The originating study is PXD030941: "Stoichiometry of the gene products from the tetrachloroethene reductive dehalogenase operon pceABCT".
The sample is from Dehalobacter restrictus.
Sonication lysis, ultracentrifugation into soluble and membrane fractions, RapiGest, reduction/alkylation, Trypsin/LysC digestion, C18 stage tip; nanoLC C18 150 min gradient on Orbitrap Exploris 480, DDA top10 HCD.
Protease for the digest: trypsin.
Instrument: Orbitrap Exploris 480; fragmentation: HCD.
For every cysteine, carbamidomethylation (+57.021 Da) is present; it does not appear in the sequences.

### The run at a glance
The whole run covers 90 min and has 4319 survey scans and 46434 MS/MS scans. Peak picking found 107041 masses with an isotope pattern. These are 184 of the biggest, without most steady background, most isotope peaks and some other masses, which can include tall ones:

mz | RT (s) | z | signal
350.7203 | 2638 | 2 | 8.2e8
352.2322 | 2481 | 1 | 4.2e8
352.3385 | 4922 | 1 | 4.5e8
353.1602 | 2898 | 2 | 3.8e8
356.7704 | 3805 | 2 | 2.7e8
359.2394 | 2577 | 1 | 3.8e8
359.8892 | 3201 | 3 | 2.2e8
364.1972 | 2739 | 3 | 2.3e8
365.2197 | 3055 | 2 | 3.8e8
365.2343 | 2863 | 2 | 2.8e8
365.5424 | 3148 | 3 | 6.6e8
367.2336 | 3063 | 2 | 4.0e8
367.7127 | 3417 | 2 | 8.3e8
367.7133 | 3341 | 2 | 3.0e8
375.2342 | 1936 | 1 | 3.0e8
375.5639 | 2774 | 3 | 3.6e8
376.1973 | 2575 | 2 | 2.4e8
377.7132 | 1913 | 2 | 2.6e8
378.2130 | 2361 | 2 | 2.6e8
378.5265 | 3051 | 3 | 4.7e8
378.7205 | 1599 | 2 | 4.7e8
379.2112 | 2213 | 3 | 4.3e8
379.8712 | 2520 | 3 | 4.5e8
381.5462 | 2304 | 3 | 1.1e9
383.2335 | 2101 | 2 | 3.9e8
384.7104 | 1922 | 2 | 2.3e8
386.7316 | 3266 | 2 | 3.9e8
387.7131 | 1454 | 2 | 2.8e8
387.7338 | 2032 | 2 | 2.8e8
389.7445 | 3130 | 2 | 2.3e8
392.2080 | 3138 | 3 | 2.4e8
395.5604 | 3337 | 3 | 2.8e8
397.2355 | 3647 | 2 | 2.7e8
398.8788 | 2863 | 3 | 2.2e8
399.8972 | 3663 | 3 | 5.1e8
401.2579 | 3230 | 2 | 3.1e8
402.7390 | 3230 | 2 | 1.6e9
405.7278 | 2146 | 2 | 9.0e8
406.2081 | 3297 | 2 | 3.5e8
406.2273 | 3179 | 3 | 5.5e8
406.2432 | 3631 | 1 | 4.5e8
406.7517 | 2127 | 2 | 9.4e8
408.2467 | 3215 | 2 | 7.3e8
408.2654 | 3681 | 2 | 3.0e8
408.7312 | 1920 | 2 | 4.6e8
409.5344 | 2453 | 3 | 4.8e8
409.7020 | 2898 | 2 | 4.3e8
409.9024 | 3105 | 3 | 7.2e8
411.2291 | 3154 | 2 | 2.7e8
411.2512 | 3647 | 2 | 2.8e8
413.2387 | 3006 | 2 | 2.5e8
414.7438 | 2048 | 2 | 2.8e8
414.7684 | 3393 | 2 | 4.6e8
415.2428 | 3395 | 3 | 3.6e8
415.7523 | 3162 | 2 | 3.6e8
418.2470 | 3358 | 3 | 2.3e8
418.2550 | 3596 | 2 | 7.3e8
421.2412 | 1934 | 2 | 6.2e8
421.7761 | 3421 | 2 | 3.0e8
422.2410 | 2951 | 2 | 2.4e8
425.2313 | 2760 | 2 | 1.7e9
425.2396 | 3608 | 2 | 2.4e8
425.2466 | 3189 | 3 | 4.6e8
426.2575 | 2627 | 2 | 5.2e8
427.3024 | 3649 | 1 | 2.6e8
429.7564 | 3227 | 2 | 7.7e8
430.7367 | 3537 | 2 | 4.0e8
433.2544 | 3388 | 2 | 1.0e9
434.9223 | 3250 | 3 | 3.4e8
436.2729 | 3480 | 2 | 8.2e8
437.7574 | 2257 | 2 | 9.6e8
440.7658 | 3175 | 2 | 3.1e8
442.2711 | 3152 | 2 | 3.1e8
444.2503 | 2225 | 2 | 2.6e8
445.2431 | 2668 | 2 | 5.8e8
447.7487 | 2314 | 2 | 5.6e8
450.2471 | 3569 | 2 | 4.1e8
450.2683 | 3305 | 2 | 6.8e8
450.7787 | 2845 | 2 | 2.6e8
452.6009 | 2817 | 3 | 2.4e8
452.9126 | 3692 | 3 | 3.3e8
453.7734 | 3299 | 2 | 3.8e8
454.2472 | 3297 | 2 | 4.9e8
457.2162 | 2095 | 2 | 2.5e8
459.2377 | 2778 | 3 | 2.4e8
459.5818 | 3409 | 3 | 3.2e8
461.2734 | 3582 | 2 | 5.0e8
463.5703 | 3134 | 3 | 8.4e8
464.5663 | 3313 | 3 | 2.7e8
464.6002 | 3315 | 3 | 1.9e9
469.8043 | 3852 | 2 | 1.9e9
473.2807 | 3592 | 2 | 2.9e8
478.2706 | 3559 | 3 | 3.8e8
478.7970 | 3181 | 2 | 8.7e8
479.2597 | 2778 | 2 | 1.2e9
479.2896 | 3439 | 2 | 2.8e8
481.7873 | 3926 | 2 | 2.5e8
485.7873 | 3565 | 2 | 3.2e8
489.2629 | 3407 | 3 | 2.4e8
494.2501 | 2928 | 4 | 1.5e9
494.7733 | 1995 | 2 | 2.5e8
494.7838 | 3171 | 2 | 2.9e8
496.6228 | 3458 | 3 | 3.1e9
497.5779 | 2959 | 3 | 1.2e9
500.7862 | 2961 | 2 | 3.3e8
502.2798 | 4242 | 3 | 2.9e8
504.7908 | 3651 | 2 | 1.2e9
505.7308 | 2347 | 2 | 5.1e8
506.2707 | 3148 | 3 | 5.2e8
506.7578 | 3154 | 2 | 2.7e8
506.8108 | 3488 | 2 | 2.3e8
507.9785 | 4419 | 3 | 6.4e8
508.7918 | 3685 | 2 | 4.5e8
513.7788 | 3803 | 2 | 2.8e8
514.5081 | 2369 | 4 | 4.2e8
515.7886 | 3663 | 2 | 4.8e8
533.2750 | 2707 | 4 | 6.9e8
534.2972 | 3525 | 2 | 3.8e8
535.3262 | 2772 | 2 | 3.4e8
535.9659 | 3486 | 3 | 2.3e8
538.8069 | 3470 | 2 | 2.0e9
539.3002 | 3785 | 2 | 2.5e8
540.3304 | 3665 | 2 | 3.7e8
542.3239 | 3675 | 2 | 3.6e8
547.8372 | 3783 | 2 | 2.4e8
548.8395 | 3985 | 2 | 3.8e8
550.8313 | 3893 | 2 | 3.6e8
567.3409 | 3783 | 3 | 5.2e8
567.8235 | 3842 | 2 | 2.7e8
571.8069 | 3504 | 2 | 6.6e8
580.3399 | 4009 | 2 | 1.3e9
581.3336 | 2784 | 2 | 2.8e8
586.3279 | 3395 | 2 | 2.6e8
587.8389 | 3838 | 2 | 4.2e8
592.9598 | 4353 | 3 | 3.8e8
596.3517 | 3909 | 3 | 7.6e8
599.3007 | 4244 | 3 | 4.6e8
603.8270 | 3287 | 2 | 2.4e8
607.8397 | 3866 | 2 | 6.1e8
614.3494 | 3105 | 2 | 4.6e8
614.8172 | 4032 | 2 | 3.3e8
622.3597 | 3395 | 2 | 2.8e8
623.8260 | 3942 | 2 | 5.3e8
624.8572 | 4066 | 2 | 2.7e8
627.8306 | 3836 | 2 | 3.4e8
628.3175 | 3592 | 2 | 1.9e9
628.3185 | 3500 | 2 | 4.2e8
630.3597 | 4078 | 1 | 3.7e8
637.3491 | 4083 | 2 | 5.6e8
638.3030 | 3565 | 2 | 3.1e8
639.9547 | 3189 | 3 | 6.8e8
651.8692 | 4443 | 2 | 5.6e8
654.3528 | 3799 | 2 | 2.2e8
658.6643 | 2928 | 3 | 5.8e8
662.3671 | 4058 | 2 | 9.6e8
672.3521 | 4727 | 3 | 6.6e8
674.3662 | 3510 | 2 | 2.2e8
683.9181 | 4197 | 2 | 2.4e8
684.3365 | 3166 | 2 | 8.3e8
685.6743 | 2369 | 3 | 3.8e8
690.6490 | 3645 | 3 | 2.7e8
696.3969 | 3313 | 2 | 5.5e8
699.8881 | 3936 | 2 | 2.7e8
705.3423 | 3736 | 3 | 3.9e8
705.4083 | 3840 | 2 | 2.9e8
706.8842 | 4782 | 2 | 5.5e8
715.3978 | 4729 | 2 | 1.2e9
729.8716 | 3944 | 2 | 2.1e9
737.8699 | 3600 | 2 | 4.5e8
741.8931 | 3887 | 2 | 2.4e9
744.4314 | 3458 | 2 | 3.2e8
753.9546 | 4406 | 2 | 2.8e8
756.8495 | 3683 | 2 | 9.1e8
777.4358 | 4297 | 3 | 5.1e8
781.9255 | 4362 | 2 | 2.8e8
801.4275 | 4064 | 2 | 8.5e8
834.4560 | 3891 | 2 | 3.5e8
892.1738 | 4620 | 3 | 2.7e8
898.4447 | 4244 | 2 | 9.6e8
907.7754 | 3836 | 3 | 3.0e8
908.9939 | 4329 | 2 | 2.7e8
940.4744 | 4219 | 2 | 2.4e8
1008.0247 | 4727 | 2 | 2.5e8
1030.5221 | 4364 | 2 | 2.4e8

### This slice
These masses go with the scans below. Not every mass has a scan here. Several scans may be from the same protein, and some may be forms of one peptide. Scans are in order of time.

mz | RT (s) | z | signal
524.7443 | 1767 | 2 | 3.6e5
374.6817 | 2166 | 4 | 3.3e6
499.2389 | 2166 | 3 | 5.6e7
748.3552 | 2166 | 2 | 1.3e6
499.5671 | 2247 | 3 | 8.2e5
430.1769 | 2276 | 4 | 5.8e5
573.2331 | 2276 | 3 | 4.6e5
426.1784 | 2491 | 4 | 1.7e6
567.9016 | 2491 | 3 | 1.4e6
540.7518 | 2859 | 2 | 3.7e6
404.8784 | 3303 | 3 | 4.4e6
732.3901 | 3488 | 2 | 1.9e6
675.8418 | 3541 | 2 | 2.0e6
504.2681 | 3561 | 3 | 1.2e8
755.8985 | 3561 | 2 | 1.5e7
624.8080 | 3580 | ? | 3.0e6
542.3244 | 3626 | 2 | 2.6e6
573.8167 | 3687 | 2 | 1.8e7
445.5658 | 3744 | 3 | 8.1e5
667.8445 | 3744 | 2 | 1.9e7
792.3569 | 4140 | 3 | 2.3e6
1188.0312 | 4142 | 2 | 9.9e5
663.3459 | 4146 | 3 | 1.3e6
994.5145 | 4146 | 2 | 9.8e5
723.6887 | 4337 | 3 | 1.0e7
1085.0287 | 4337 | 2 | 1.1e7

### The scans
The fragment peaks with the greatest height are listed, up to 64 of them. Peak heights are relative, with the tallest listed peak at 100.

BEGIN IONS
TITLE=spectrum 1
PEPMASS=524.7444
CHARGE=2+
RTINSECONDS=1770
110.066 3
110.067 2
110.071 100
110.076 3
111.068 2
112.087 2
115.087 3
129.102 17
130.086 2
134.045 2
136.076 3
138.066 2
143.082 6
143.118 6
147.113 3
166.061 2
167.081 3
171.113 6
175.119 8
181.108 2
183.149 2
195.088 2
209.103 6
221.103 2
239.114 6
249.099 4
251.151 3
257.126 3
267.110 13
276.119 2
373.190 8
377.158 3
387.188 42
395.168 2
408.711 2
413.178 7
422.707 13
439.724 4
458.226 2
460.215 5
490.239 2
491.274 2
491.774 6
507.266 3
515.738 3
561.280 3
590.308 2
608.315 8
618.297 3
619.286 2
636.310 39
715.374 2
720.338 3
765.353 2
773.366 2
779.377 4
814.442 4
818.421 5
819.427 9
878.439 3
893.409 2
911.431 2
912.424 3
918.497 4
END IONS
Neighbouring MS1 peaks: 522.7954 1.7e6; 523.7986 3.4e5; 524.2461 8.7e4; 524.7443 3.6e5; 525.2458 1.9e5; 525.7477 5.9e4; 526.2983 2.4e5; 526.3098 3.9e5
Peptide candidates:
1) HEQGAIHAAD (near certain)
Peak identities:
134.045,y1 +D
276.119,y3 +AA
413.178,y4 +H
911.431,y9
267.110,b2 +HE
395.168,b3 +Q
636.310,b6 +GAI
773.366,b7 +H
387.188,b7^2
422.707,b8^2 +A
458.226,b9^2 +A
765.353,y8-NH3
893.409,y9-H2O
249.099,b2-H2O
377.158,b3-H2O
618.297,b6-H2O
619.286,b6-NH3
239.114,a2
608.315,a6
515.738,precursor-H2O^2
115.087,AA-CO internal
143.082,AA internal
181.108,HA-CO internal
209.103,HA internal
251.151,IH internal
257.126,QGA internal
110.071,Imm-H

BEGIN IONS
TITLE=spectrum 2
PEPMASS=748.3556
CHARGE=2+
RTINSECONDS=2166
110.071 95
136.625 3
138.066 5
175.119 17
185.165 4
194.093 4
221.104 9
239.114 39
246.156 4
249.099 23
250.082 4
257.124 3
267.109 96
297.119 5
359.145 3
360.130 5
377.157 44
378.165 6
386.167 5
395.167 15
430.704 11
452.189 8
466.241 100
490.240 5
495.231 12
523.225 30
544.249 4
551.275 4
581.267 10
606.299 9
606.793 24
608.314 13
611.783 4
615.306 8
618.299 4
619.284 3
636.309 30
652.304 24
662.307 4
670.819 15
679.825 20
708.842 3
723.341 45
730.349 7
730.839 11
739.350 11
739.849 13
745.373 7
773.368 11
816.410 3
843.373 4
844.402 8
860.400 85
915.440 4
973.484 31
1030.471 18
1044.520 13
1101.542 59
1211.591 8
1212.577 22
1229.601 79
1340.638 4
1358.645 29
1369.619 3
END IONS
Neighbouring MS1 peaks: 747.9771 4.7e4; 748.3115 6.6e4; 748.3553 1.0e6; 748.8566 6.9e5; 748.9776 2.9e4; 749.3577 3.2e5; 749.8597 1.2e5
Against scan 1, this peptide measures about 447.22 Da heavier. Shared peaks include that scan's b2, b3, b6 and b7. Moved by the same mass: scan 1's y1 to 581.267 (y5 here), y3 to 723.341 (y7 here), y4 to 860.400 (y8 here), y9 to 1358.645 (y13 here).
Peptide candidates:
1) HEQGAIHAADGYAR (near certain)
Peak identities:
175.119,y1 +R
246.156,y2 +A
466.241,y4 +GY
581.267,y5 +D
652.304,y6 +A
723.341,y7 +A
860.400,y8 +H
430.704,y8^2
973.484,y9 +I
1044.520,y10 +A
1101.542,y11 +G
551.275,y11^2
1229.601,y12 +Q
615.306,y12^2
1358.645,y13 +E
679.825,y13^2
267.109,b2 +HE
395.167,b3 +Q
452.189,b4 +G
523.225,b5 +A
636.309,b6 +I
773.368,b7 +H
844.402,b8 +A
915.440,b9 +A
1030.471,b10 +D
544.249,b11^2 +G
843.373,y8-NH3
1211.591,y12-H2O
1212.577,y12-NH3
606.299,y12-H2O^2
606.793,y12-NH3^2
1340.638,y13-H2O
670.819,y13-H2O^2
249.099,b2-H2O
377.157,b3-H2O
618.299,b6-H2O
619.284,b6-NH3
239.114,a2
495.231,a5
608.314,a6
745.373,a7
816.410,a8
739.350,precursor-H2O^2
739.849,precursor-NH3^2
257.124,QGA internal
386.167,EQGA internal
110.071,Imm-H

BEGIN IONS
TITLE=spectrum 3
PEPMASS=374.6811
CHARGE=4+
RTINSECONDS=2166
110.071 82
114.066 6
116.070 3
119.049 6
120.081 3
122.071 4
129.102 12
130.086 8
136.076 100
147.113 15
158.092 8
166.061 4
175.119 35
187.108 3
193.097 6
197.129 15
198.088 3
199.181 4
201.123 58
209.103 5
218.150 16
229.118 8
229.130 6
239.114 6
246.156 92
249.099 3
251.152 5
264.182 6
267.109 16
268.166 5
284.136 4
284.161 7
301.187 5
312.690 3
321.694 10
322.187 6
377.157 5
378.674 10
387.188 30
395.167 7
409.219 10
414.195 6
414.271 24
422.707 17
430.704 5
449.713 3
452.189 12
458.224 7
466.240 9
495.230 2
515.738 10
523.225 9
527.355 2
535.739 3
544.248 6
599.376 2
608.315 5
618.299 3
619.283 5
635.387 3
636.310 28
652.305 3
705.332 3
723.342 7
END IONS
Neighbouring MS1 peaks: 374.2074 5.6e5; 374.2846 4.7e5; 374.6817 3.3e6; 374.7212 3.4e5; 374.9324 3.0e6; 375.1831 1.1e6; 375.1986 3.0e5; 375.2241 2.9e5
Same neutral mass as scan 2, in a different charge state and at about the same time. Shared peaks include that scan's b6, b11^2, y1, y2, y4, y6, y7 and y8^2.
Peptide candidates:
1) HEQGAIHAADGYAR (near certain)
Peak identities:
175.119,y1 +R
246.156,y2 +A
409.219,y3 +Y
466.240,y4 +G
652.305,y6 +AD
723.342,y7 +A
430.704,y8^2 +H
267.109,b2 +HE
395.167,b3 +Q
198.088,b3^2
452.189,b4 +G
523.225,b5 +A
636.310,b6 +I
387.188,b7^2 +H
422.707,b8^2 +A
458.224,b9^2 +A
515.738,b10^2 +D
544.248,b11^2 +G
158.092,y1-NH3
229.130,y2-NH3
705.332,y7-H2O
249.099,b2-H2O
377.157,b3-H2O
618.299,b6-H2O
619.283,b6-NH3
378.674,b7-NH3^2
414.195,b8-NH3^2
449.713,b9-NH3^2
535.739,b11-NH3^2
239.114,a2
495.230,a5
608.315,a6
209.103,HA internal
251.152,IH internal
322.187,AIH internal
110.071,Imm-H
136.076,Imm-Y

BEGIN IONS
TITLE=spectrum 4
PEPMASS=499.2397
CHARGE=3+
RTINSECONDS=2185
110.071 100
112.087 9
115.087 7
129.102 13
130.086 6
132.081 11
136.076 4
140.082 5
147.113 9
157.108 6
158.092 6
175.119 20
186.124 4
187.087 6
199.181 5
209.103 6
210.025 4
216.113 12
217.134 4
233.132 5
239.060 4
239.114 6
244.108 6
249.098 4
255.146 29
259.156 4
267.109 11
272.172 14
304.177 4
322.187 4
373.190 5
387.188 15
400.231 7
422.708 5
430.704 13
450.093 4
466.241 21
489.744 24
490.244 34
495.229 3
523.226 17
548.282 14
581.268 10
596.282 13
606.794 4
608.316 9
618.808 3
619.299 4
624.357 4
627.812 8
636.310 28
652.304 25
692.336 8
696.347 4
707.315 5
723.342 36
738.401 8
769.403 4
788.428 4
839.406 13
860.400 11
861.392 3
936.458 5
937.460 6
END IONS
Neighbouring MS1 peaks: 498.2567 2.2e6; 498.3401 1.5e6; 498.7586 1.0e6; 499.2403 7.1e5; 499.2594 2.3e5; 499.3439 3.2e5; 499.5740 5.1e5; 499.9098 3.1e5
Same neutral mass as scan 2, in a different charge state and at about the same time. Recurring here: that scan's b6, y1, y4, y5, y6, y7, y8 and y8^2.
Peptide candidates:
1) HEQGAIHAADGYAR (near certain)
Peak identities:
175.119,y1 +R
466.241,y4 +GYA
581.268,y5 +D
652.304,y6 +A
723.342,y7 +A
860.400,y8 +H
430.704,y8^2
267.109,b2 +HE
523.226,b5 +QGA
636.310,b6 +I
387.188,b7^2 +H
422.708,b8^2 +A
157.108,y1-H2O
158.092,y1-NH3
606.794,y12-NH3^2
249.098,b2-H2O
239.114,a2
495.229,a5
608.316,a6
209.103,HA internal
322.187,AIH internal
110.071,Imm-H
112.087,Imm-R-NH3
136.076,Imm-Y
Apparently also in the isolation window: RFYEQPR/2 at m/z 498.26, with y2 272.172, b2 304.177, y3 400.231, b4 596.282, y5 692.336, y6 839.406

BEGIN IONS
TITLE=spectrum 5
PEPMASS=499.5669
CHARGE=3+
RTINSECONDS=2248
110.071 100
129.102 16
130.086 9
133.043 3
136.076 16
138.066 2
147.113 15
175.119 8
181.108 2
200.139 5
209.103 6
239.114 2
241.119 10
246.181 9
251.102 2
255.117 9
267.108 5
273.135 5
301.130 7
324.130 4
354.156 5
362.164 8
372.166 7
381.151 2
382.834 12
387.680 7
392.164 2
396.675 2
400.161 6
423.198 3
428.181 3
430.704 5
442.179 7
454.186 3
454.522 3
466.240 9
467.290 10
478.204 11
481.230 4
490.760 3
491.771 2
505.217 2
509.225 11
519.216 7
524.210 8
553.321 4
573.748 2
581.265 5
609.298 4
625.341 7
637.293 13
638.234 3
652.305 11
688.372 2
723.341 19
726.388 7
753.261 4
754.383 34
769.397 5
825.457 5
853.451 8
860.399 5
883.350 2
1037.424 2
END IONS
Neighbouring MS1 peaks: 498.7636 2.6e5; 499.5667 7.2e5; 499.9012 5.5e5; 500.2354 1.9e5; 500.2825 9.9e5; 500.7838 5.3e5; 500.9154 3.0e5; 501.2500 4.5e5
Relative to scan 4, the neutral mass is about 0.98 Da heavier. Shared peaks include scan 4's b2, y1, y4, y5, y6, y7, y8 and y8^2. Shifted by that mass, divided by the ion's charge: that scan's b5 to 524.210, b6 to 637.293, b7^2 to 387.680, b8^2 to 423.198.
Peptide candidates:
1) HEQ(deam)GAIHAADGYAR (very likely)
Peak identities:
175.119,y1 +R
466.240,y4 +GYA
581.265,y5 +D
652.305,y6 +A
723.341,y7 +A
860.399,y8 +H
430.704,y8^2
267.108,b2 +HE
524.210,b5 +Q(deam)GA
637.293,b6 +I
387.680,b7^2 +H
423.198,b8^2 +A
239.114,a2
609.298,a6
181.108,HA-CO internal
209.103,HA internal
110.071,Imm-H
136.076,Imm-Y

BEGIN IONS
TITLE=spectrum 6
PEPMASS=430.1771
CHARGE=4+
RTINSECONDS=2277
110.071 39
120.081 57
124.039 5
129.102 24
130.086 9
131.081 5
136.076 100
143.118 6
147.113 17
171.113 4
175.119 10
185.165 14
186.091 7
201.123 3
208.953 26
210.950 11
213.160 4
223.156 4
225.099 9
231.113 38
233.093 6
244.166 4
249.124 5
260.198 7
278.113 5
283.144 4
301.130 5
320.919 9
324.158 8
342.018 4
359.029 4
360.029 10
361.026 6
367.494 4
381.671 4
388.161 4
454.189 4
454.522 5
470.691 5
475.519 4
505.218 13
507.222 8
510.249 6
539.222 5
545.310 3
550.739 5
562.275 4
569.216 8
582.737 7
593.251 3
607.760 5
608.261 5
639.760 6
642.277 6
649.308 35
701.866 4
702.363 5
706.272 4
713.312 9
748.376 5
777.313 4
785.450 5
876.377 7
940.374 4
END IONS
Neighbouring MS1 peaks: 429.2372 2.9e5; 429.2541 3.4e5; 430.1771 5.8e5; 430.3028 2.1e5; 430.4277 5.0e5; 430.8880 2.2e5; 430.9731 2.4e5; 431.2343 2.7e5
Peptide candidates:
1) EFYNSHYAHSCM(ox)R (near certain)
Peak identities:
175.119,y1 +R
569.216,y4 +SCM(ox)
706.272,y5 +H
777.313,y6 +A
940.374,y7 +Y
470.691,y7^2
539.222,y8^2 +H
582.737,y9^2 +S
639.760,y10^2 +N
505.218,y4-CH4SO
642.277,y5-CH4SO
713.312,y6-CH4SO
876.377,y7-CH4SO
507.222,y8-CH4SO^2
550.739,y9-CH4SO^2
607.760,y10-CH4SO^2
249.124,a2
388.161,SHY internal
110.071,Imm-H
120.081,Imm-F
136.076,Imm-Y
608.261,y10-CH4SO^2 iso1

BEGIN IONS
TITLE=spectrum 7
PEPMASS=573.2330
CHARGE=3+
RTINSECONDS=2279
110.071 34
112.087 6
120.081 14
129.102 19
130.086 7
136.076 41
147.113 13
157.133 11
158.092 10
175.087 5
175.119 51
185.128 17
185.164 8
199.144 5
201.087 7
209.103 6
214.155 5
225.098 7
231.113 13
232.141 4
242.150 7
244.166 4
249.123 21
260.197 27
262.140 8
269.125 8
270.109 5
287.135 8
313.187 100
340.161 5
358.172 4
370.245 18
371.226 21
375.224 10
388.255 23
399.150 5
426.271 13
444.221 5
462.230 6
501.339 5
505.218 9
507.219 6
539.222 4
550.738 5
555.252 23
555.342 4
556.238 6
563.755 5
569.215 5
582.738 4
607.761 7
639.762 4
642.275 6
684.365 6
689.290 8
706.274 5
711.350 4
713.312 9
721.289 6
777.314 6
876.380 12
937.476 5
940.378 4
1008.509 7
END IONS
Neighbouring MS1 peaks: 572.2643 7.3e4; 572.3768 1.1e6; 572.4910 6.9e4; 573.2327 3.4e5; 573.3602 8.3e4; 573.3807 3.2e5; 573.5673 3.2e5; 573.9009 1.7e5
Same neutral mass as scan 6, at another charge and at about the same time. The peaks in common include that scan's y1, y4, y5, y6, y7, y8^2, y9^2 and y10^2.
Peptide candidates:
1) EFYNSHYAHSCM(ox)R (near certain)
Peak identities:
175.119,y1 +R
569.215,y4 +SCM(ox)
706.274,y5 +H
777.314,y6 +A
940.378,y7 +Y
539.222,y8^2 +H
582.738,y9^2 +S
639.762,y10^2 +N
721.289,y11^2 +Y
158.092,y1-NH3
505.218,y4-CH4SO
642.275,y5-CH4SO
713.312,y6-CH4SO
876.380,y7-CH4SO
507.219,y8-CH4SO^2
550.738,y9-CH4SO^2
607.761,y10-CH4SO^2
689.290,y11-CH4SO^2
249.123,a2
110.071,Imm-H
112.087,Imm-R-NH3
120.081,Imm-F
136.076,Imm-Y

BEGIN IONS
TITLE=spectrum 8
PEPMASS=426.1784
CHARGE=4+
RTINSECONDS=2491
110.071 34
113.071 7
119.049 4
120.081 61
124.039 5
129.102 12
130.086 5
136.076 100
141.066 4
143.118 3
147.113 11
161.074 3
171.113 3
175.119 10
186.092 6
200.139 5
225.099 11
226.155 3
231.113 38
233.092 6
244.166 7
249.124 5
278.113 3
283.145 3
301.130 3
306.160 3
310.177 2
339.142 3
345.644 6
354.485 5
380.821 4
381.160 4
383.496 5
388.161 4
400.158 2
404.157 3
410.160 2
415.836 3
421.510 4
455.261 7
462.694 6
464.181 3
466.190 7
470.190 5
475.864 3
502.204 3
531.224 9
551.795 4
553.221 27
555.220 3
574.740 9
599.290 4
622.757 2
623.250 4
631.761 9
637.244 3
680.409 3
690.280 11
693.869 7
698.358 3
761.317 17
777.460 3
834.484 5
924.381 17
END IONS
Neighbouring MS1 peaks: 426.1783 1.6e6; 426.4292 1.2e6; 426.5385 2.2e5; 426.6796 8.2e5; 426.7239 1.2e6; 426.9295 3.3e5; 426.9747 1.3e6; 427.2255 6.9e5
Relative to scan 7, this peptide measures about 15.99 Da lighter. Recurring here: scan 7's y1. Shifted by that mass, divided by the ion's charge: that scan's y4 to 553.221, y5 to 690.280, y6 to 761.317, y7 to 924.381, y8^2 to 531.224.
Peptide candidates:
1) EFYNSHYAHSCMR (near certain)
Peak identities:
175.119,y1 +R
306.160,y2 +M
466.190,y3 +C
553.221,y4 +S
690.280,y5 +H
345.644,y5^2
761.317,y6 +A
381.160,y6^2
924.381,y7 +Y
462.694,y7^2
531.224,y8^2 +H
354.485,y8^3
574.740,y9^2 +S
383.496,y9^3
631.761,y10^2 +N
421.510,y10^3
475.864,y11^3 +Y
622.757,y10-H2O^2
623.250,b5-H2O
249.124,a2
225.099,SH internal
278.113,YN internal
301.130,HY internal
339.142,NSH internal
388.161,SHY internal
502.204,YNSH internal
110.071,Imm-H
120.081,Imm-F
136.076,Imm-Y

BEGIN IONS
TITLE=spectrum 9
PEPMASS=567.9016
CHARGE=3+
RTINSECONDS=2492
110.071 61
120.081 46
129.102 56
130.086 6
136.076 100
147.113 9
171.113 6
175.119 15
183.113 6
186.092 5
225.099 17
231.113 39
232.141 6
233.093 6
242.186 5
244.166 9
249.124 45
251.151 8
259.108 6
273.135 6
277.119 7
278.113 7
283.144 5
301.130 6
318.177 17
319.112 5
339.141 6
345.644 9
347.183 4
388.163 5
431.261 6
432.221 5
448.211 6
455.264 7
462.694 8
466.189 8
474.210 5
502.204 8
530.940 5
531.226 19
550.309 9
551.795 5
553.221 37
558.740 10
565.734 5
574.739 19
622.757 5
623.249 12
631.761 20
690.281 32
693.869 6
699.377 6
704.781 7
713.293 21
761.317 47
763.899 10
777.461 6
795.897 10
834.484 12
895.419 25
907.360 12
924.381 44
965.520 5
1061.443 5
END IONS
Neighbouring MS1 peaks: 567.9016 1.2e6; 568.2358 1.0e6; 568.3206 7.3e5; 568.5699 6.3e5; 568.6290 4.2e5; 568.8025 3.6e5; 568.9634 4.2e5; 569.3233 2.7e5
The same neutral mass as scan 8, at another charge and at about the same time. Shared peaks include scan 8's y5, y5^2, y6, y7, y7^2, y8^2, y9^2 and y10^2.
Peptide candidates:
1) EFYNSHYAHSCMR (near certain)
Peak identities:
175.119,y1 +R
466.189,y3 +CM
553.221,y4 +S
690.281,y5 +H
345.644,y5^2
761.317,y6 +A
924.381,y7 +Y
462.694,y7^2
1061.443,y8 +H
531.226,y8^2
574.739,y9^2 +S
631.761,y10^2 +N
713.293,y11^2 +Y
277.119,b2 +EF
907.360,y7-NH3
565.734,y9-H2O^2
622.757,y10-H2O^2
704.781,y11-NH3^2
259.108,b2-H2O
623.249,b5-H2O
249.124,a2
225.099,SH internal
273.135,HY-CO internal
278.113,YN internal
301.130,HY internal
339.141,NSH internal
388.163,SHY internal
502.204,YNSH internal
110.071,Imm-H
120.081,Imm-F
136.076,Imm-Y

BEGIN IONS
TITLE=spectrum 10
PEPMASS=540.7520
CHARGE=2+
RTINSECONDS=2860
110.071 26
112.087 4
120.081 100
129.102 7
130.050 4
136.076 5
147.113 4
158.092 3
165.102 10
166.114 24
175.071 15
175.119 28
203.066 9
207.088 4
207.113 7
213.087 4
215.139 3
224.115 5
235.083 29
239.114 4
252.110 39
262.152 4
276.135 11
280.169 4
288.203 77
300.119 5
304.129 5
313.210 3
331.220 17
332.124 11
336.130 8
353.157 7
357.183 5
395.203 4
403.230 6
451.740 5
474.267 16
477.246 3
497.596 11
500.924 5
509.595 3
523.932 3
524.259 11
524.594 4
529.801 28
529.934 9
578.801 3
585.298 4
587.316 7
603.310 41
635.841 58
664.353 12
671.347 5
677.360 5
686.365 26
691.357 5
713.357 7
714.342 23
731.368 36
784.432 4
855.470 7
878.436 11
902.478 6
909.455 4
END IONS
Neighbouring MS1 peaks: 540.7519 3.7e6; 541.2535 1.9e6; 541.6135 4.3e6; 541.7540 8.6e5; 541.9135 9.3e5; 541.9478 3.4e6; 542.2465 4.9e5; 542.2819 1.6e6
Peptide candidates:
1) DSFQEADIR (near certain)
Peak identities:
175.119,y1 +R
288.203,y2 +I
403.230,y3 +D
474.267,y4 +A
603.310,y5 +E
731.368,y6 +Q
878.436,y7 +F
203.066,b2 +DS
158.092,y1-NH3
585.298,y5-H2O
713.357,y6-H2O
714.342,y6-NH3
357.183,y6-H2O^2
332.124,b3-H2O
175.071,a2
276.135,FQ internal
112.087,Imm-R-NH3
120.081,Imm-F

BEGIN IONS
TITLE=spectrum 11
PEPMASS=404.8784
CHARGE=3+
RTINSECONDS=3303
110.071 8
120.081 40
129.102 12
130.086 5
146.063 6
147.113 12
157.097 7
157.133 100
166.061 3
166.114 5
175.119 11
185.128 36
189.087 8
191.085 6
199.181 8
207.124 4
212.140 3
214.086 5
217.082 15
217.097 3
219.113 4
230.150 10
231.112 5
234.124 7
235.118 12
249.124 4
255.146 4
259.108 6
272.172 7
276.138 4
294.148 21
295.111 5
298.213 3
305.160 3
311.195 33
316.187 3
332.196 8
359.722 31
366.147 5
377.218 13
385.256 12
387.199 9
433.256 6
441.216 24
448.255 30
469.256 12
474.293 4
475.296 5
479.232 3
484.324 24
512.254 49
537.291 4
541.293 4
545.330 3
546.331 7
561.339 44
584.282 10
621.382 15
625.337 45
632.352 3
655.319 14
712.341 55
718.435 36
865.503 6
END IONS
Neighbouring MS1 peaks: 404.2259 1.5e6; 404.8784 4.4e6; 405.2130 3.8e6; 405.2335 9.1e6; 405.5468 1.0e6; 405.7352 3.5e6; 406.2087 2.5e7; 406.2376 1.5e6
Peptide candidates:
1) MSEFPHVLPR (near certain)
Peak identities:
175.119,y1 +R
272.172,y2 +P
385.256,y3 +L
484.324,y4 +V
621.382,y5 +H
311.195,y5^2
718.435,y6 +P
359.722,y6^2
865.503,y7 +F
433.256,y7^2
541.293,y9^2 +SE
255.146,y2-NH3
191.085,a2
110.071,Imm-H
120.081,Imm-F

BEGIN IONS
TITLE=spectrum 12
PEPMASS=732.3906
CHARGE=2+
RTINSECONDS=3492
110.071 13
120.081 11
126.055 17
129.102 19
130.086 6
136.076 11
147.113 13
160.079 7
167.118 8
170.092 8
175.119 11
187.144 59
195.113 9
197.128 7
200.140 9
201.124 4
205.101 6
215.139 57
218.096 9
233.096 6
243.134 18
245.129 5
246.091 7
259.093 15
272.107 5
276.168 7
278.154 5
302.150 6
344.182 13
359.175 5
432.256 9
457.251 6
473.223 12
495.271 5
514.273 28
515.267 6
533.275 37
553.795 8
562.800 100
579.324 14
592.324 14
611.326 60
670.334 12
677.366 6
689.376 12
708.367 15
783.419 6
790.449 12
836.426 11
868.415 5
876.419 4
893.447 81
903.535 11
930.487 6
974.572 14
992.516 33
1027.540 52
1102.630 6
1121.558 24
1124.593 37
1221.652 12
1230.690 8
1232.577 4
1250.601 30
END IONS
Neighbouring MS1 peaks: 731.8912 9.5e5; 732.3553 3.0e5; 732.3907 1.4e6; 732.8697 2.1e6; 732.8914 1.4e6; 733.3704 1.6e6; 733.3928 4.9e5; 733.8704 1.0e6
Peptide candidates:
1) MTGAQAIIECLKK isolated at M+1 (very likely)
Peak identities:
147.113,y1 +K
677.366,y5
790.449,y6 +I
903.535,y7 +I
974.572,y8 +A
1102.630,y9 +Q
1230.690,y11 +GA
233.096,b2 +MT
129.102,y1-H2O
130.086,y1-NH3
272.107,b3-H2O
205.101,a2
Apparently also in the isolation window: ELPPPFIHPGTMK/2 at m/z 732.39, with b2 243.134, y2 278.154, y5 533.275, y6 670.334, y7 783.419, y8 930.487, y9 1027.540, y10 1124.593, y11 1221.652

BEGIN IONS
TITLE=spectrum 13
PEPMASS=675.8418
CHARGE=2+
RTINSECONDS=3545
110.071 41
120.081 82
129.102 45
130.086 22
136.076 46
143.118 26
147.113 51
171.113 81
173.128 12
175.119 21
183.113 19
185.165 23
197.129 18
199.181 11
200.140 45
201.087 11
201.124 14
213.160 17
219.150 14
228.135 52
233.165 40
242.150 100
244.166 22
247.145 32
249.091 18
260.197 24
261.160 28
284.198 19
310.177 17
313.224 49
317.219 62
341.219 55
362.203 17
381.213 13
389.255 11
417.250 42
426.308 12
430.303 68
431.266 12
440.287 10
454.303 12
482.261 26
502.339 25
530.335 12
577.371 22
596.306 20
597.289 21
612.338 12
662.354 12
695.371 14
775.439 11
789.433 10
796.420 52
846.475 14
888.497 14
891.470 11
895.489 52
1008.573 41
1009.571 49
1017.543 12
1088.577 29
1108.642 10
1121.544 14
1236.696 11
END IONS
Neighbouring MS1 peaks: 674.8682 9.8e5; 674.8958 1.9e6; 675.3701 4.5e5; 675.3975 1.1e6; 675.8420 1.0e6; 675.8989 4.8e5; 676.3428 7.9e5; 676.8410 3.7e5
Peptide candidates:
1) M(ox)TGAQAIIECLK (very likely)
Peak identities:
147.113,y1 +K
260.197,y2 +L
662.354,y5 +IEC
775.439,y6 +I
846.475,y7 +A
249.091,b2 +M(ox)T
129.102,y1-H2O
130.086,y1-NH3

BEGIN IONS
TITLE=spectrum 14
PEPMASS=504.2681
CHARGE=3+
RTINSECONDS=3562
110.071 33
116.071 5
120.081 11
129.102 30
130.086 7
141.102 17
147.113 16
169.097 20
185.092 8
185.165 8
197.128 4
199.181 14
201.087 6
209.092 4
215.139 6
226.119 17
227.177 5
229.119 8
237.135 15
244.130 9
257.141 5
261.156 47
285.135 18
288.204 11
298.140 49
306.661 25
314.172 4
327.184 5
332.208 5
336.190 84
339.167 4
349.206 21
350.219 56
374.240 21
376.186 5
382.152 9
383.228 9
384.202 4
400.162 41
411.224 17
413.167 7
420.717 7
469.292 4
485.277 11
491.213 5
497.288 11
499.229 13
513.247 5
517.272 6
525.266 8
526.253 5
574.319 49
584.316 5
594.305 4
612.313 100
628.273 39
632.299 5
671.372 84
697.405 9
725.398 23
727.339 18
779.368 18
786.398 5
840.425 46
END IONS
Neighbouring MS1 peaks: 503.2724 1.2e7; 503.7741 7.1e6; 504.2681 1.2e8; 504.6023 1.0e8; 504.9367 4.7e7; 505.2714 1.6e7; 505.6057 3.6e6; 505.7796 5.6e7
Peptide candidates:
1) IVHFDIDPAEINK (near certain)
Peak identities:
147.113,y1 +K
261.156,y2 +N
374.240,y3 +I
574.319,y5 +AE
671.372,y6 +P
336.190,y6^2
786.398,y7 +D
350.219,b3 +IVH
497.288,b4 +F
612.313,b5 +D
306.661,b5^2
725.398,b6 +I
840.425,b7 +D
420.717,b7^2
129.102,y1-H2O
130.086,y1-NH3
244.130,y2-NH3
485.277,y4-H2O
327.184,y6-H2O^2
332.208,b3-H2O
594.305,b5-H2O
185.165,a2
469.292,a4
584.316,a5
697.405,a6
141.102,PA-CO internal
169.097,PA internal
201.087,AE internal
229.119,DI internal
237.135,VH internal
257.141,HF-CO internal
285.135,HF internal
298.140,PAE internal
314.172,AEI internal
376.186,FDI internal
384.202,VHF internal
400.162,HFD internal
411.224,PAEI internal
413.167,DPAE internal
491.213,FDID internal
499.229,VHFD internal
513.247,HFDI internal
525.266,PAEIN internal
110.071,Imm-H
120.081,Imm-F

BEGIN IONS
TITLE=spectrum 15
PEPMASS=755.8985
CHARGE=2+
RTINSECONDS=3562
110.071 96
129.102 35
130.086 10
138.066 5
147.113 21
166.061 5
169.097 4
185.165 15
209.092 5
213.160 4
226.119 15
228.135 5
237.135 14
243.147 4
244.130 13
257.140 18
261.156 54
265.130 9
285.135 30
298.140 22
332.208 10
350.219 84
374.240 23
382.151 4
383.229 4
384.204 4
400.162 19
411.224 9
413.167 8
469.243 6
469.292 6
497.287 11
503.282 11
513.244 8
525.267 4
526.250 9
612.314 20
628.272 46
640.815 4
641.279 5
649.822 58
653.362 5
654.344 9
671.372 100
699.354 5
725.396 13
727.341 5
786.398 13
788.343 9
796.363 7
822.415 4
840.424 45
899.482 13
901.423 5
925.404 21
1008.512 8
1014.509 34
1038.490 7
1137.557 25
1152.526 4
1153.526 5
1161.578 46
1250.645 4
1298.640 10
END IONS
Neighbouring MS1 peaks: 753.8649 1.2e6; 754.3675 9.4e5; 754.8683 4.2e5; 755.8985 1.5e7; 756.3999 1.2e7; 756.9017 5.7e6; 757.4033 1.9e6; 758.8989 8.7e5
Same neutral mass as scan 14, at another charge and at about the same time. Recurring here: scan 14's b5, b6, b7, y1, y2, y3, y6 and y7.
Peptide candidates:
1) IVHFDIDPAEINK (near certain)
Peak identities:
147.113,y1 +K
261.156,y2 +N
374.240,y3 +I
503.282,y4 +E
671.372,y6 +PA
786.398,y7 +D
899.482,y8 +I
1014.509,y9 +D
1161.578,y10 +F
1298.640,y11 +H
649.822,y11^2
699.354,y12^2 +V
213.160,b2 +IV
350.219,b3 +H
497.287,b4 +F
612.314,b5 +D
725.396,b6 +I
840.424,b7 +D
469.243,b8^2 +P
1008.512,b9 +A
1137.557,b10 +E
1250.645,b11 +I
129.102,y1-H2O
130.086,y1-NH3
243.147,y2-H2O
244.130,y2-NH3
653.362,y6-H2O
654.344,y6-NH3
640.815,y11-H2O^2
332.208,b3-H2O
822.415,b7-H2O
185.165,a2
469.292,a4
169.097,PA internal
228.135,IN internal
237.135,VH internal
257.140,HF-CO internal
285.135,HF internal
298.140,PAE internal
384.204,VHF internal
400.162,HFD internal
411.224,PAEI internal
413.167,DPAE internal
513.244,HFDI internal
525.267,PAEIN internal
110.071,Imm-H

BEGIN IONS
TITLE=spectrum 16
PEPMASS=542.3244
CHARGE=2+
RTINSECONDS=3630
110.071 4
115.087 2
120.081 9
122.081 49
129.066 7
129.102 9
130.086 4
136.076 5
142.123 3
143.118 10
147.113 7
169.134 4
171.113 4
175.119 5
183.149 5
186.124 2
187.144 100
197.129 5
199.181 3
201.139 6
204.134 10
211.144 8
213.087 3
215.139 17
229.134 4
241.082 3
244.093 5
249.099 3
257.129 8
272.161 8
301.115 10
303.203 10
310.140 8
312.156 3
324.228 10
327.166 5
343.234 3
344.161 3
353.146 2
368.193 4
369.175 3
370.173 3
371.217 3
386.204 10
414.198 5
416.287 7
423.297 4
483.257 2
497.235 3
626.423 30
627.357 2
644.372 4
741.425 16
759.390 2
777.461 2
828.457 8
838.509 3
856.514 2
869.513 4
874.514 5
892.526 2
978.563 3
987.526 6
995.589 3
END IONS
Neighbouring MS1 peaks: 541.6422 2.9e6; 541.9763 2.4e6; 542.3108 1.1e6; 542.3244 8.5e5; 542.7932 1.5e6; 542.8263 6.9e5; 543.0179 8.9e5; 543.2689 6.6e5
Peptide candidates: none found

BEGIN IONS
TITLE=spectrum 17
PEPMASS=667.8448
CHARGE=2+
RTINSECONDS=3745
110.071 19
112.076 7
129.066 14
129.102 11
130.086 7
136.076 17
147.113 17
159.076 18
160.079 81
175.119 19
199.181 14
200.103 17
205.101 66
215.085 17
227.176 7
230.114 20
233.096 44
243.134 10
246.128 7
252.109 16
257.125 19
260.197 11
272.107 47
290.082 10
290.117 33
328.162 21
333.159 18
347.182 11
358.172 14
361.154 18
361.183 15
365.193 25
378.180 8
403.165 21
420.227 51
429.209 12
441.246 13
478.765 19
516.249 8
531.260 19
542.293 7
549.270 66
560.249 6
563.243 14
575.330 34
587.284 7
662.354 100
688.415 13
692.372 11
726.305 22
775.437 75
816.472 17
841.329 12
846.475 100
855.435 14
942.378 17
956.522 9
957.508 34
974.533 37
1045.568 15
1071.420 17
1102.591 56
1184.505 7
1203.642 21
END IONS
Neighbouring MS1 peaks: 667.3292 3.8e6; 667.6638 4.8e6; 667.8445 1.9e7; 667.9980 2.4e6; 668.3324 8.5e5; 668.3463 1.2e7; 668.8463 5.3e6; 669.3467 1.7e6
Against scan 13, this peptide measures about 15.99 Da lighter. Shared peaks include that scan's y1, y2, y5, y6 and y7. Shifted by that mass: scan 13's b2 to 233.096.
Peptide candidates:
1) MTGAQAIIECLK (near certain)
Peak identities:
147.113,y1 +K
260.197,y2 +L
420.227,y3 +C
549.270,y4 +E
662.354,y5 +I
775.437,y6 +I
846.475,y7 +A
974.533,y8 +Q
1045.568,y9 +A
1102.591,y10 +G
1203.642,y11 +T
233.096,b2 +MT
290.117,b3 +G
361.154,b4 +A
560.249,b6 +QA
129.102,y1-H2O
130.086,y1-NH3
531.260,y4-H2O
956.522,y8-H2O
957.508,y8-NH3
478.765,y8-H2O^2
215.085,b2-H2O
272.107,b3-H2O
205.101,a2
333.159,a4
129.066,GA internal
159.076,TG internal
199.181,II-CO internal
200.103,AQ internal
227.176,II internal
230.114,TGA internal
243.134,IE internal
257.125,GAQ internal
290.082,EC internal
328.162,GAQA internal
358.172,TGAQ internal
403.165,IEC internal
516.249,IIEC internal

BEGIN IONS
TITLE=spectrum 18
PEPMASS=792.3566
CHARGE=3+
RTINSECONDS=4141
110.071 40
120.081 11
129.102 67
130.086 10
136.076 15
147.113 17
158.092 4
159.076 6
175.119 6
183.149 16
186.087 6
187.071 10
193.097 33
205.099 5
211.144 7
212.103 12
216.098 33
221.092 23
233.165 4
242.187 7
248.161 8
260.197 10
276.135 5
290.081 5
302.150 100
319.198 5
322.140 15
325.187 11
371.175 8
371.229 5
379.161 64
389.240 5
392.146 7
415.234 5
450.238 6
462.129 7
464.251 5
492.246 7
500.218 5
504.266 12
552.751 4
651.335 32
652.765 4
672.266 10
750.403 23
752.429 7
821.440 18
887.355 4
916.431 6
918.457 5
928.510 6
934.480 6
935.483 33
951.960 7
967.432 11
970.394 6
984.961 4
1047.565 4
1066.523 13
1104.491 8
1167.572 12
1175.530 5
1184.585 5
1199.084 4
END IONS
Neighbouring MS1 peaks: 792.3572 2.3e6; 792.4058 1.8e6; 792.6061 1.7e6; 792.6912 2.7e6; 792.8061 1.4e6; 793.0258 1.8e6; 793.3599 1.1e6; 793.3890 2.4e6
Peptide candidates:
1) GYTPICEGDSQTMNAVFDELK (near certain)
Peak identities:
147.113,y1 +K
260.197,y2 +L
389.240,y3 +E
504.266,y4 +D
651.335,y5 +F
750.403,y6 +V
821.440,y7 +A
935.483,y8 +N
1066.523,y9 +M
1167.572,y10 +T
221.092,b2 +GY
322.140,b3 +T
129.102,y1-H2O
130.086,y1-NH3
242.187,y2-H2O
371.229,y3-H2O
918.457,y8-NH3
193.097,a2
371.175,PIC internal
392.146,FDE internal
462.129,CEGD internal
500.218,PICE internal
672.266,PICEGD internal
120.081,Imm-F
136.076,Imm-Y
Apparently also in the isolation window: DALKPNLVQTLEHTPAFIHGGPFANIAHGCNSVMATK/5 at m/z 792.20, with b2 187.071, y2 248.161, y3 319.198, y4 450.238, b7 752.429, y9 967.432, y10 1104.491, y11 1175.530

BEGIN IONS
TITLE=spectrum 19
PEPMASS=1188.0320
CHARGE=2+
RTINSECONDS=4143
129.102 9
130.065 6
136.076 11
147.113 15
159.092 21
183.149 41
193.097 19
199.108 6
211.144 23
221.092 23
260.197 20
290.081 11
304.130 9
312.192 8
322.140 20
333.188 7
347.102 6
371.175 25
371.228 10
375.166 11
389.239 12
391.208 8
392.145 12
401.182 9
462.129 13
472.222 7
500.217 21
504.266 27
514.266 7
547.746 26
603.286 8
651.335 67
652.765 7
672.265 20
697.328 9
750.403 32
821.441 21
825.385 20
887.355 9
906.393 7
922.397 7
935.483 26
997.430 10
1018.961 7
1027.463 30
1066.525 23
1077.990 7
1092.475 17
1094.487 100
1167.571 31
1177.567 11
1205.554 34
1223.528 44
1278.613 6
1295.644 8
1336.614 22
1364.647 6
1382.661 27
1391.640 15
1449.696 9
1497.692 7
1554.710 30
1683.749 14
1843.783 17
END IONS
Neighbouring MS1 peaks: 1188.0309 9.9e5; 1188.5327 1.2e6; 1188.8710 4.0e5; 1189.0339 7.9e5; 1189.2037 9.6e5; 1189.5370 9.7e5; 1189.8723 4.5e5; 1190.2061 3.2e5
The same neutral mass as scan 18, in a different charge state and at about the same time. Shared peaks include scan 18's y3, y4, y5, y6, y7, y8, y9 and y10.
Peptide candidates:
1) GYTPICEGDSQTMNAVFDELK (near certain)
Peak identities:
147.113,y1 +K
260.197,y2 +L
389.239,y3 +E
504.266,y4 +D
651.335,y5 +F
750.403,y6 +V
821.441,y7 +A
935.483,y8 +N
1066.525,y9 +M
1167.571,y10 +T
1382.661,y12 +SQ
1497.692,y13 +D
1554.710,y14 +G
1683.749,y15 +E
1843.783,y16 +C
922.397,y16^2
1027.463,y18^2 +PI
1077.990,y19^2 +T
221.092,b2 +GY
322.140,b3 +T
129.102,y1-H2O
371.228,y3-H2O
1278.613,y11-NH3
1364.647,y12-H2O
304.130,b3-H2O
401.182,b4-H2O
514.266,b5-H2O
193.097,a2
183.149,PI-CO internal
199.108,TP internal
211.144,PI internal
290.081,CE internal
312.192,TPI internal
347.102,CEG internal
371.175,PIC internal
392.145,FDE internal
462.129,CEGD internal
472.222,TPIC internal
500.217,PICE internal
672.265,PICEGD internal
136.076,Imm-Y

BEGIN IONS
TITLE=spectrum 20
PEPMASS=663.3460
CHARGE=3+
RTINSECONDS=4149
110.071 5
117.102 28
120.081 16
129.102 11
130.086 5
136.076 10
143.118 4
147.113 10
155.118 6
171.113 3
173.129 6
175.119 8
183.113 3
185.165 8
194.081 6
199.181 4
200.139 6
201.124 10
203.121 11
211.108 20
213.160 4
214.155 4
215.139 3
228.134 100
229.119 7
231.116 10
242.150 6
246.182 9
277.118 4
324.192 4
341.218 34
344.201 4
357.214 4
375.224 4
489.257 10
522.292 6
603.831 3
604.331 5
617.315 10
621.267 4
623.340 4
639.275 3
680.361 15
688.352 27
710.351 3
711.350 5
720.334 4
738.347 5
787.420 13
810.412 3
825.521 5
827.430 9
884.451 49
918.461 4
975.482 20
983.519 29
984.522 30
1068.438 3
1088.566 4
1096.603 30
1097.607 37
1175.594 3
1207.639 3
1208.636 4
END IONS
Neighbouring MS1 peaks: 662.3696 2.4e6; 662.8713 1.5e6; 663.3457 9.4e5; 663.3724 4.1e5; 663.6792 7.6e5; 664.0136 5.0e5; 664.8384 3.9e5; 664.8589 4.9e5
Peptide candidates:
1) VMILNNQSLGMVAQWQR (near certain)
Peak identities:
175.119,y1 +R
489.257,y3 +WQ
617.315,y4 +Q
688.352,y5 +A
787.420,y6 +V
918.461,y7 +M
975.482,y8 +G
1088.566,y9 +L
1175.594,y10 +S
231.116,b2 +VM
344.201,b3 +I
203.121,a2
Apparently also in the isolation window: VQLVGFGTFEVK/2 at m/z 662.37, with y1 147.113, b2 228.134, y2 246.182, b3 341.218, y3 375.224, y4 522.292, y5 623.340, y6 680.361, y7 827.430, y8 884.451, y9 983.519, y10 1096.603

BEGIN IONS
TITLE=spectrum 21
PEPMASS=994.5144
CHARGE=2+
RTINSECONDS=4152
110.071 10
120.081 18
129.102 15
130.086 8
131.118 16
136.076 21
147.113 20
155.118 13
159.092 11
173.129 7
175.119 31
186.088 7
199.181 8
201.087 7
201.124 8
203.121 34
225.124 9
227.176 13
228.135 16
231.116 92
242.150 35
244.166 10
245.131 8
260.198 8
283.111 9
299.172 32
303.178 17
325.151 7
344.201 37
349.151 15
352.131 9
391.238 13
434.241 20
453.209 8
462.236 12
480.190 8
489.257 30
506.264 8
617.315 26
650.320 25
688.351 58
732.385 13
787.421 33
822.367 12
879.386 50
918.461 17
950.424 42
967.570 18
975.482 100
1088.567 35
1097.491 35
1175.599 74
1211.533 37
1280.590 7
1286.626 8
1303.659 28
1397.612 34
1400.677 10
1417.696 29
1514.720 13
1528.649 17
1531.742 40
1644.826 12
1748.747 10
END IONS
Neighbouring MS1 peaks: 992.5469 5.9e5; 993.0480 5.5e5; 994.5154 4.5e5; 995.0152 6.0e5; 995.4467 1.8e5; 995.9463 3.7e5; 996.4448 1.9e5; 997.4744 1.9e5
Same neutral mass as scan 20, at another charge and at about the same time. Recurring here: that scan's y3, y4, y5, y6, y7, y8, y9 and y10.
Peptide candidates:
1) VMILNNQSLGMVAQWQR (near certain)
Peak identities:
175.119,y1 +R
303.178,y2 +Q
489.257,y3 +W
617.315,y4 +Q
688.351,y5 +A
787.421,y6 +V
918.461,y7 +M
975.482,y8 +G
1088.567,y9 +L
1175.599,y10 +S
1303.659,y11 +Q
1417.696,y12 +N
1531.742,y13 +N
1644.826,y14 +L
231.116,b2 +VM
344.201,b3 +I
1286.626,y11-NH3
1400.677,y12-NH3
1514.720,y13-NH3
203.121,a2
173.129,SL-CO internal
199.181,IL-CO internal
201.124,SL internal
227.176,IL internal
228.135,LN internal
245.131,MI internal
299.172,VAQ internal
159.092,Imm-W

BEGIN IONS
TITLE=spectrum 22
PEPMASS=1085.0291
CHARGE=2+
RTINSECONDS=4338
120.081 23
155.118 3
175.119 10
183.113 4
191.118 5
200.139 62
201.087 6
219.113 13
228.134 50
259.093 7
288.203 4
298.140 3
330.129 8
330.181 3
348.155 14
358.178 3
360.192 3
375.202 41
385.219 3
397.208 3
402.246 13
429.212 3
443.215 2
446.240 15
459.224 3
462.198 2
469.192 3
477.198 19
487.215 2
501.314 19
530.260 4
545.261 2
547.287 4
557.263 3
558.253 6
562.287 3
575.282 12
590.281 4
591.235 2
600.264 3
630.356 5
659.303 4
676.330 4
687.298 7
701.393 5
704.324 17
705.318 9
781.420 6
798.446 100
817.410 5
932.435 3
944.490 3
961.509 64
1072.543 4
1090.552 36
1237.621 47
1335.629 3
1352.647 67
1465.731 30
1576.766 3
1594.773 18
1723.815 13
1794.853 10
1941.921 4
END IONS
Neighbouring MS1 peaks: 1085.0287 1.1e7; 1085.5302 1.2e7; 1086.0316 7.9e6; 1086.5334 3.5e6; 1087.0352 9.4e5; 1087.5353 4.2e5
Peptide candidates:
1) NIFAEEIDFEYPAEVNLR (near certain)
Peak identities:
175.119,y1 +R
288.203,y2 +L
402.246,y3 +N
501.314,y4 +V
630.356,y5 +E
701.393,y6 +A
798.446,y7 +P
961.509,y8 +Y
1090.552,y9 +E
1237.621,y10 +F
1352.647,y11 +D
1465.731,y12 +I
1594.773,y13 +E
1723.815,y14 +E
1794.853,y15 +A
1941.921,y16 +F
228.134,b2 +NI
375.202,b3 +F
446.240,b4 +A
575.282,b5 +E
704.324,b6 +E
817.410,b7 +I
932.435,b8 +D
385.219,y3-NH3
781.420,y7-NH3
944.490,y8-NH3
1072.543,y9-H2O
1335.629,y11-NH3
1576.766,y13-H2O
358.178,b3-NH3
429.212,b4-NH3
558.253,b5-NH3
687.298,b6-NH3
200.139,a2
547.287,a5
676.330,a6
191.118,FA-CO internal
201.087,AE internal
219.113,FA internal
259.093,EE internal
298.140,PAE internal
330.129,AEE internal
348.155,FAE internal
397.208,PAEV internal
443.215,AEEI internal
477.198,FAEE internal
120.081,Imm-F

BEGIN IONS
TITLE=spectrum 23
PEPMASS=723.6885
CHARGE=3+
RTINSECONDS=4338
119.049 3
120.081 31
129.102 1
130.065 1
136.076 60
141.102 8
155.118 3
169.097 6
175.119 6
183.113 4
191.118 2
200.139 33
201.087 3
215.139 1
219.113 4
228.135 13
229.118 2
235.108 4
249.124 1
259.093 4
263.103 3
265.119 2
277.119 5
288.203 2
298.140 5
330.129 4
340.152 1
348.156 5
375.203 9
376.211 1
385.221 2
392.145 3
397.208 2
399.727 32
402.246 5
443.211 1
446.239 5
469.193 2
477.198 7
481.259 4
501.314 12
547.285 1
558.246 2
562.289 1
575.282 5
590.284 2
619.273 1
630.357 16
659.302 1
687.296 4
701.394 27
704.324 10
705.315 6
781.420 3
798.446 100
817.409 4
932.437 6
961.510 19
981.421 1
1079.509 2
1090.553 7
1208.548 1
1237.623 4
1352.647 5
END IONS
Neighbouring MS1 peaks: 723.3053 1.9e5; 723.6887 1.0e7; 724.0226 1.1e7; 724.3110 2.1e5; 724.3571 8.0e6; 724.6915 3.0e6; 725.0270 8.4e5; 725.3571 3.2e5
Same neutral mass as scan 22, at another charge and at about the same time. The peaks in common include that scan's y4, y5, y6, y7, y8, y9, y10 and y11.
Peptide candidates:
1) NIFAEEIDFEYPAEVNLR (near certain)
Peak identities:
175.119,y1 +R
288.203,y2 +L
402.246,y3 +N
501.314,y4 +V
630.357,y5 +E
701.394,y6 +A
798.446,y7 +P
399.727,y7^2
961.510,y8 +Y
481.259,y8^2
1090.553,y9 +E
1237.623,y10 +F
1352.647,y11 +D
228.135,b2 +NI
375.203,b3 +F
446.239,b4 +A
575.282,b5 +E
704.324,b6 +E
817.409,b7 +I
932.437,b8 +D
1079.509,b9 +F
1208.548,b10 +E
385.221,y3-NH3
781.420,y7-NH3
687.296,b6-NH3
200.139,a2
547.285,a5
141.102,PA-CO internal
169.097,PA internal
191.118,FA-CO internal
201.087,AE internal
219.113,FA internal
229.118,ID internal
235.108,DF-CO internal
249.124,FE-CO internal
259.093,EE internal
263.103,DF internal
277.119,FE internal
298.140,PAE internal
330.129,AEE internal
348.156,FAE internal
392.145,DFE internal
397.208,PAEV internal
443.211,AEEI internal
477.198,FAEE internal
120.081,Imm-F
136.076,Imm-Y

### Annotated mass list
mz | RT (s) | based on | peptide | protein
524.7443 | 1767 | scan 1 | HEQGAIHAAD | ilvB
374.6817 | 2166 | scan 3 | HEQGAIHAADGYAR | ilvB
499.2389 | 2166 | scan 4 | HEQGAIHAADGYAR | ilvB
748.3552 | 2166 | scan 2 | HEQGAIHAADGYAR | ilvB
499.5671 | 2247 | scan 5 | HEQ(deam)GAIHAADGYAR | ilvB
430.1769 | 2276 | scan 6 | EFYNSHYAHSCM(ox)R | ilvB
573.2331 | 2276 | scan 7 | EFYNSHYAHSCM(ox)R | ilvB
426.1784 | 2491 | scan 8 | EFYNSHYAHSCMR | ilvB
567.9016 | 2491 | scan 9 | EFYNSHYAHSCMR | ilvB
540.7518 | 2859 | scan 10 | DSFQEADIR | ilvB
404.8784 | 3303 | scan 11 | MSEFPHVLPR | ilvB
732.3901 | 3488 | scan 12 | MTGAQAIIECLKK isolated at M+1 | ilvB
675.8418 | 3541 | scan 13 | M(ox)TGAQAIIECLK | ilvB
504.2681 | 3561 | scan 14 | IVHFDIDPAEINK | ilvB
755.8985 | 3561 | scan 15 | IVHFDIDPAEINK | ilvB
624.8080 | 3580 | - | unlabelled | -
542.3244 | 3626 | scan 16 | unlabelled | -
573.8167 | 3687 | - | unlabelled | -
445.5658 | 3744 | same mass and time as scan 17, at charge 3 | MTGAQAIIECLK | ilvB
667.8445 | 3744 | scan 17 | MTGAQAIIECLK | ilvB
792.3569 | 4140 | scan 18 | GYTPICEGDSQTMNAVFDELK | ilvB
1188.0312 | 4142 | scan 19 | GYTPICEGDSQTMNAVFDELK | ilvB
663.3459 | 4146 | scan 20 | VMILNNQSLGMVAQWQR | ilvB
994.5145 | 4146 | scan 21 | VMILNNQSLGMVAQWQR | ilvB
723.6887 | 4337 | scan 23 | NIFAEEIDFEYPAEVNLR | ilvB
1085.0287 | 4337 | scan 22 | NIFAEEIDFEYPAEVNLR | ilvB

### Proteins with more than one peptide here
- Scans 1, 2, 3, 4, 5, 6, 7, 8, 9, 10, 11, 12, 13, 14, 15, 17, 18, 19, 20, 21, 22 and 23: 11 peptides of Acetolactate synthase (ilvB, A0A857DJ58). These scans cover residues 3-15, 38-61, 109-117, 162-200, 296-308 and 466-495 of its 563 residues.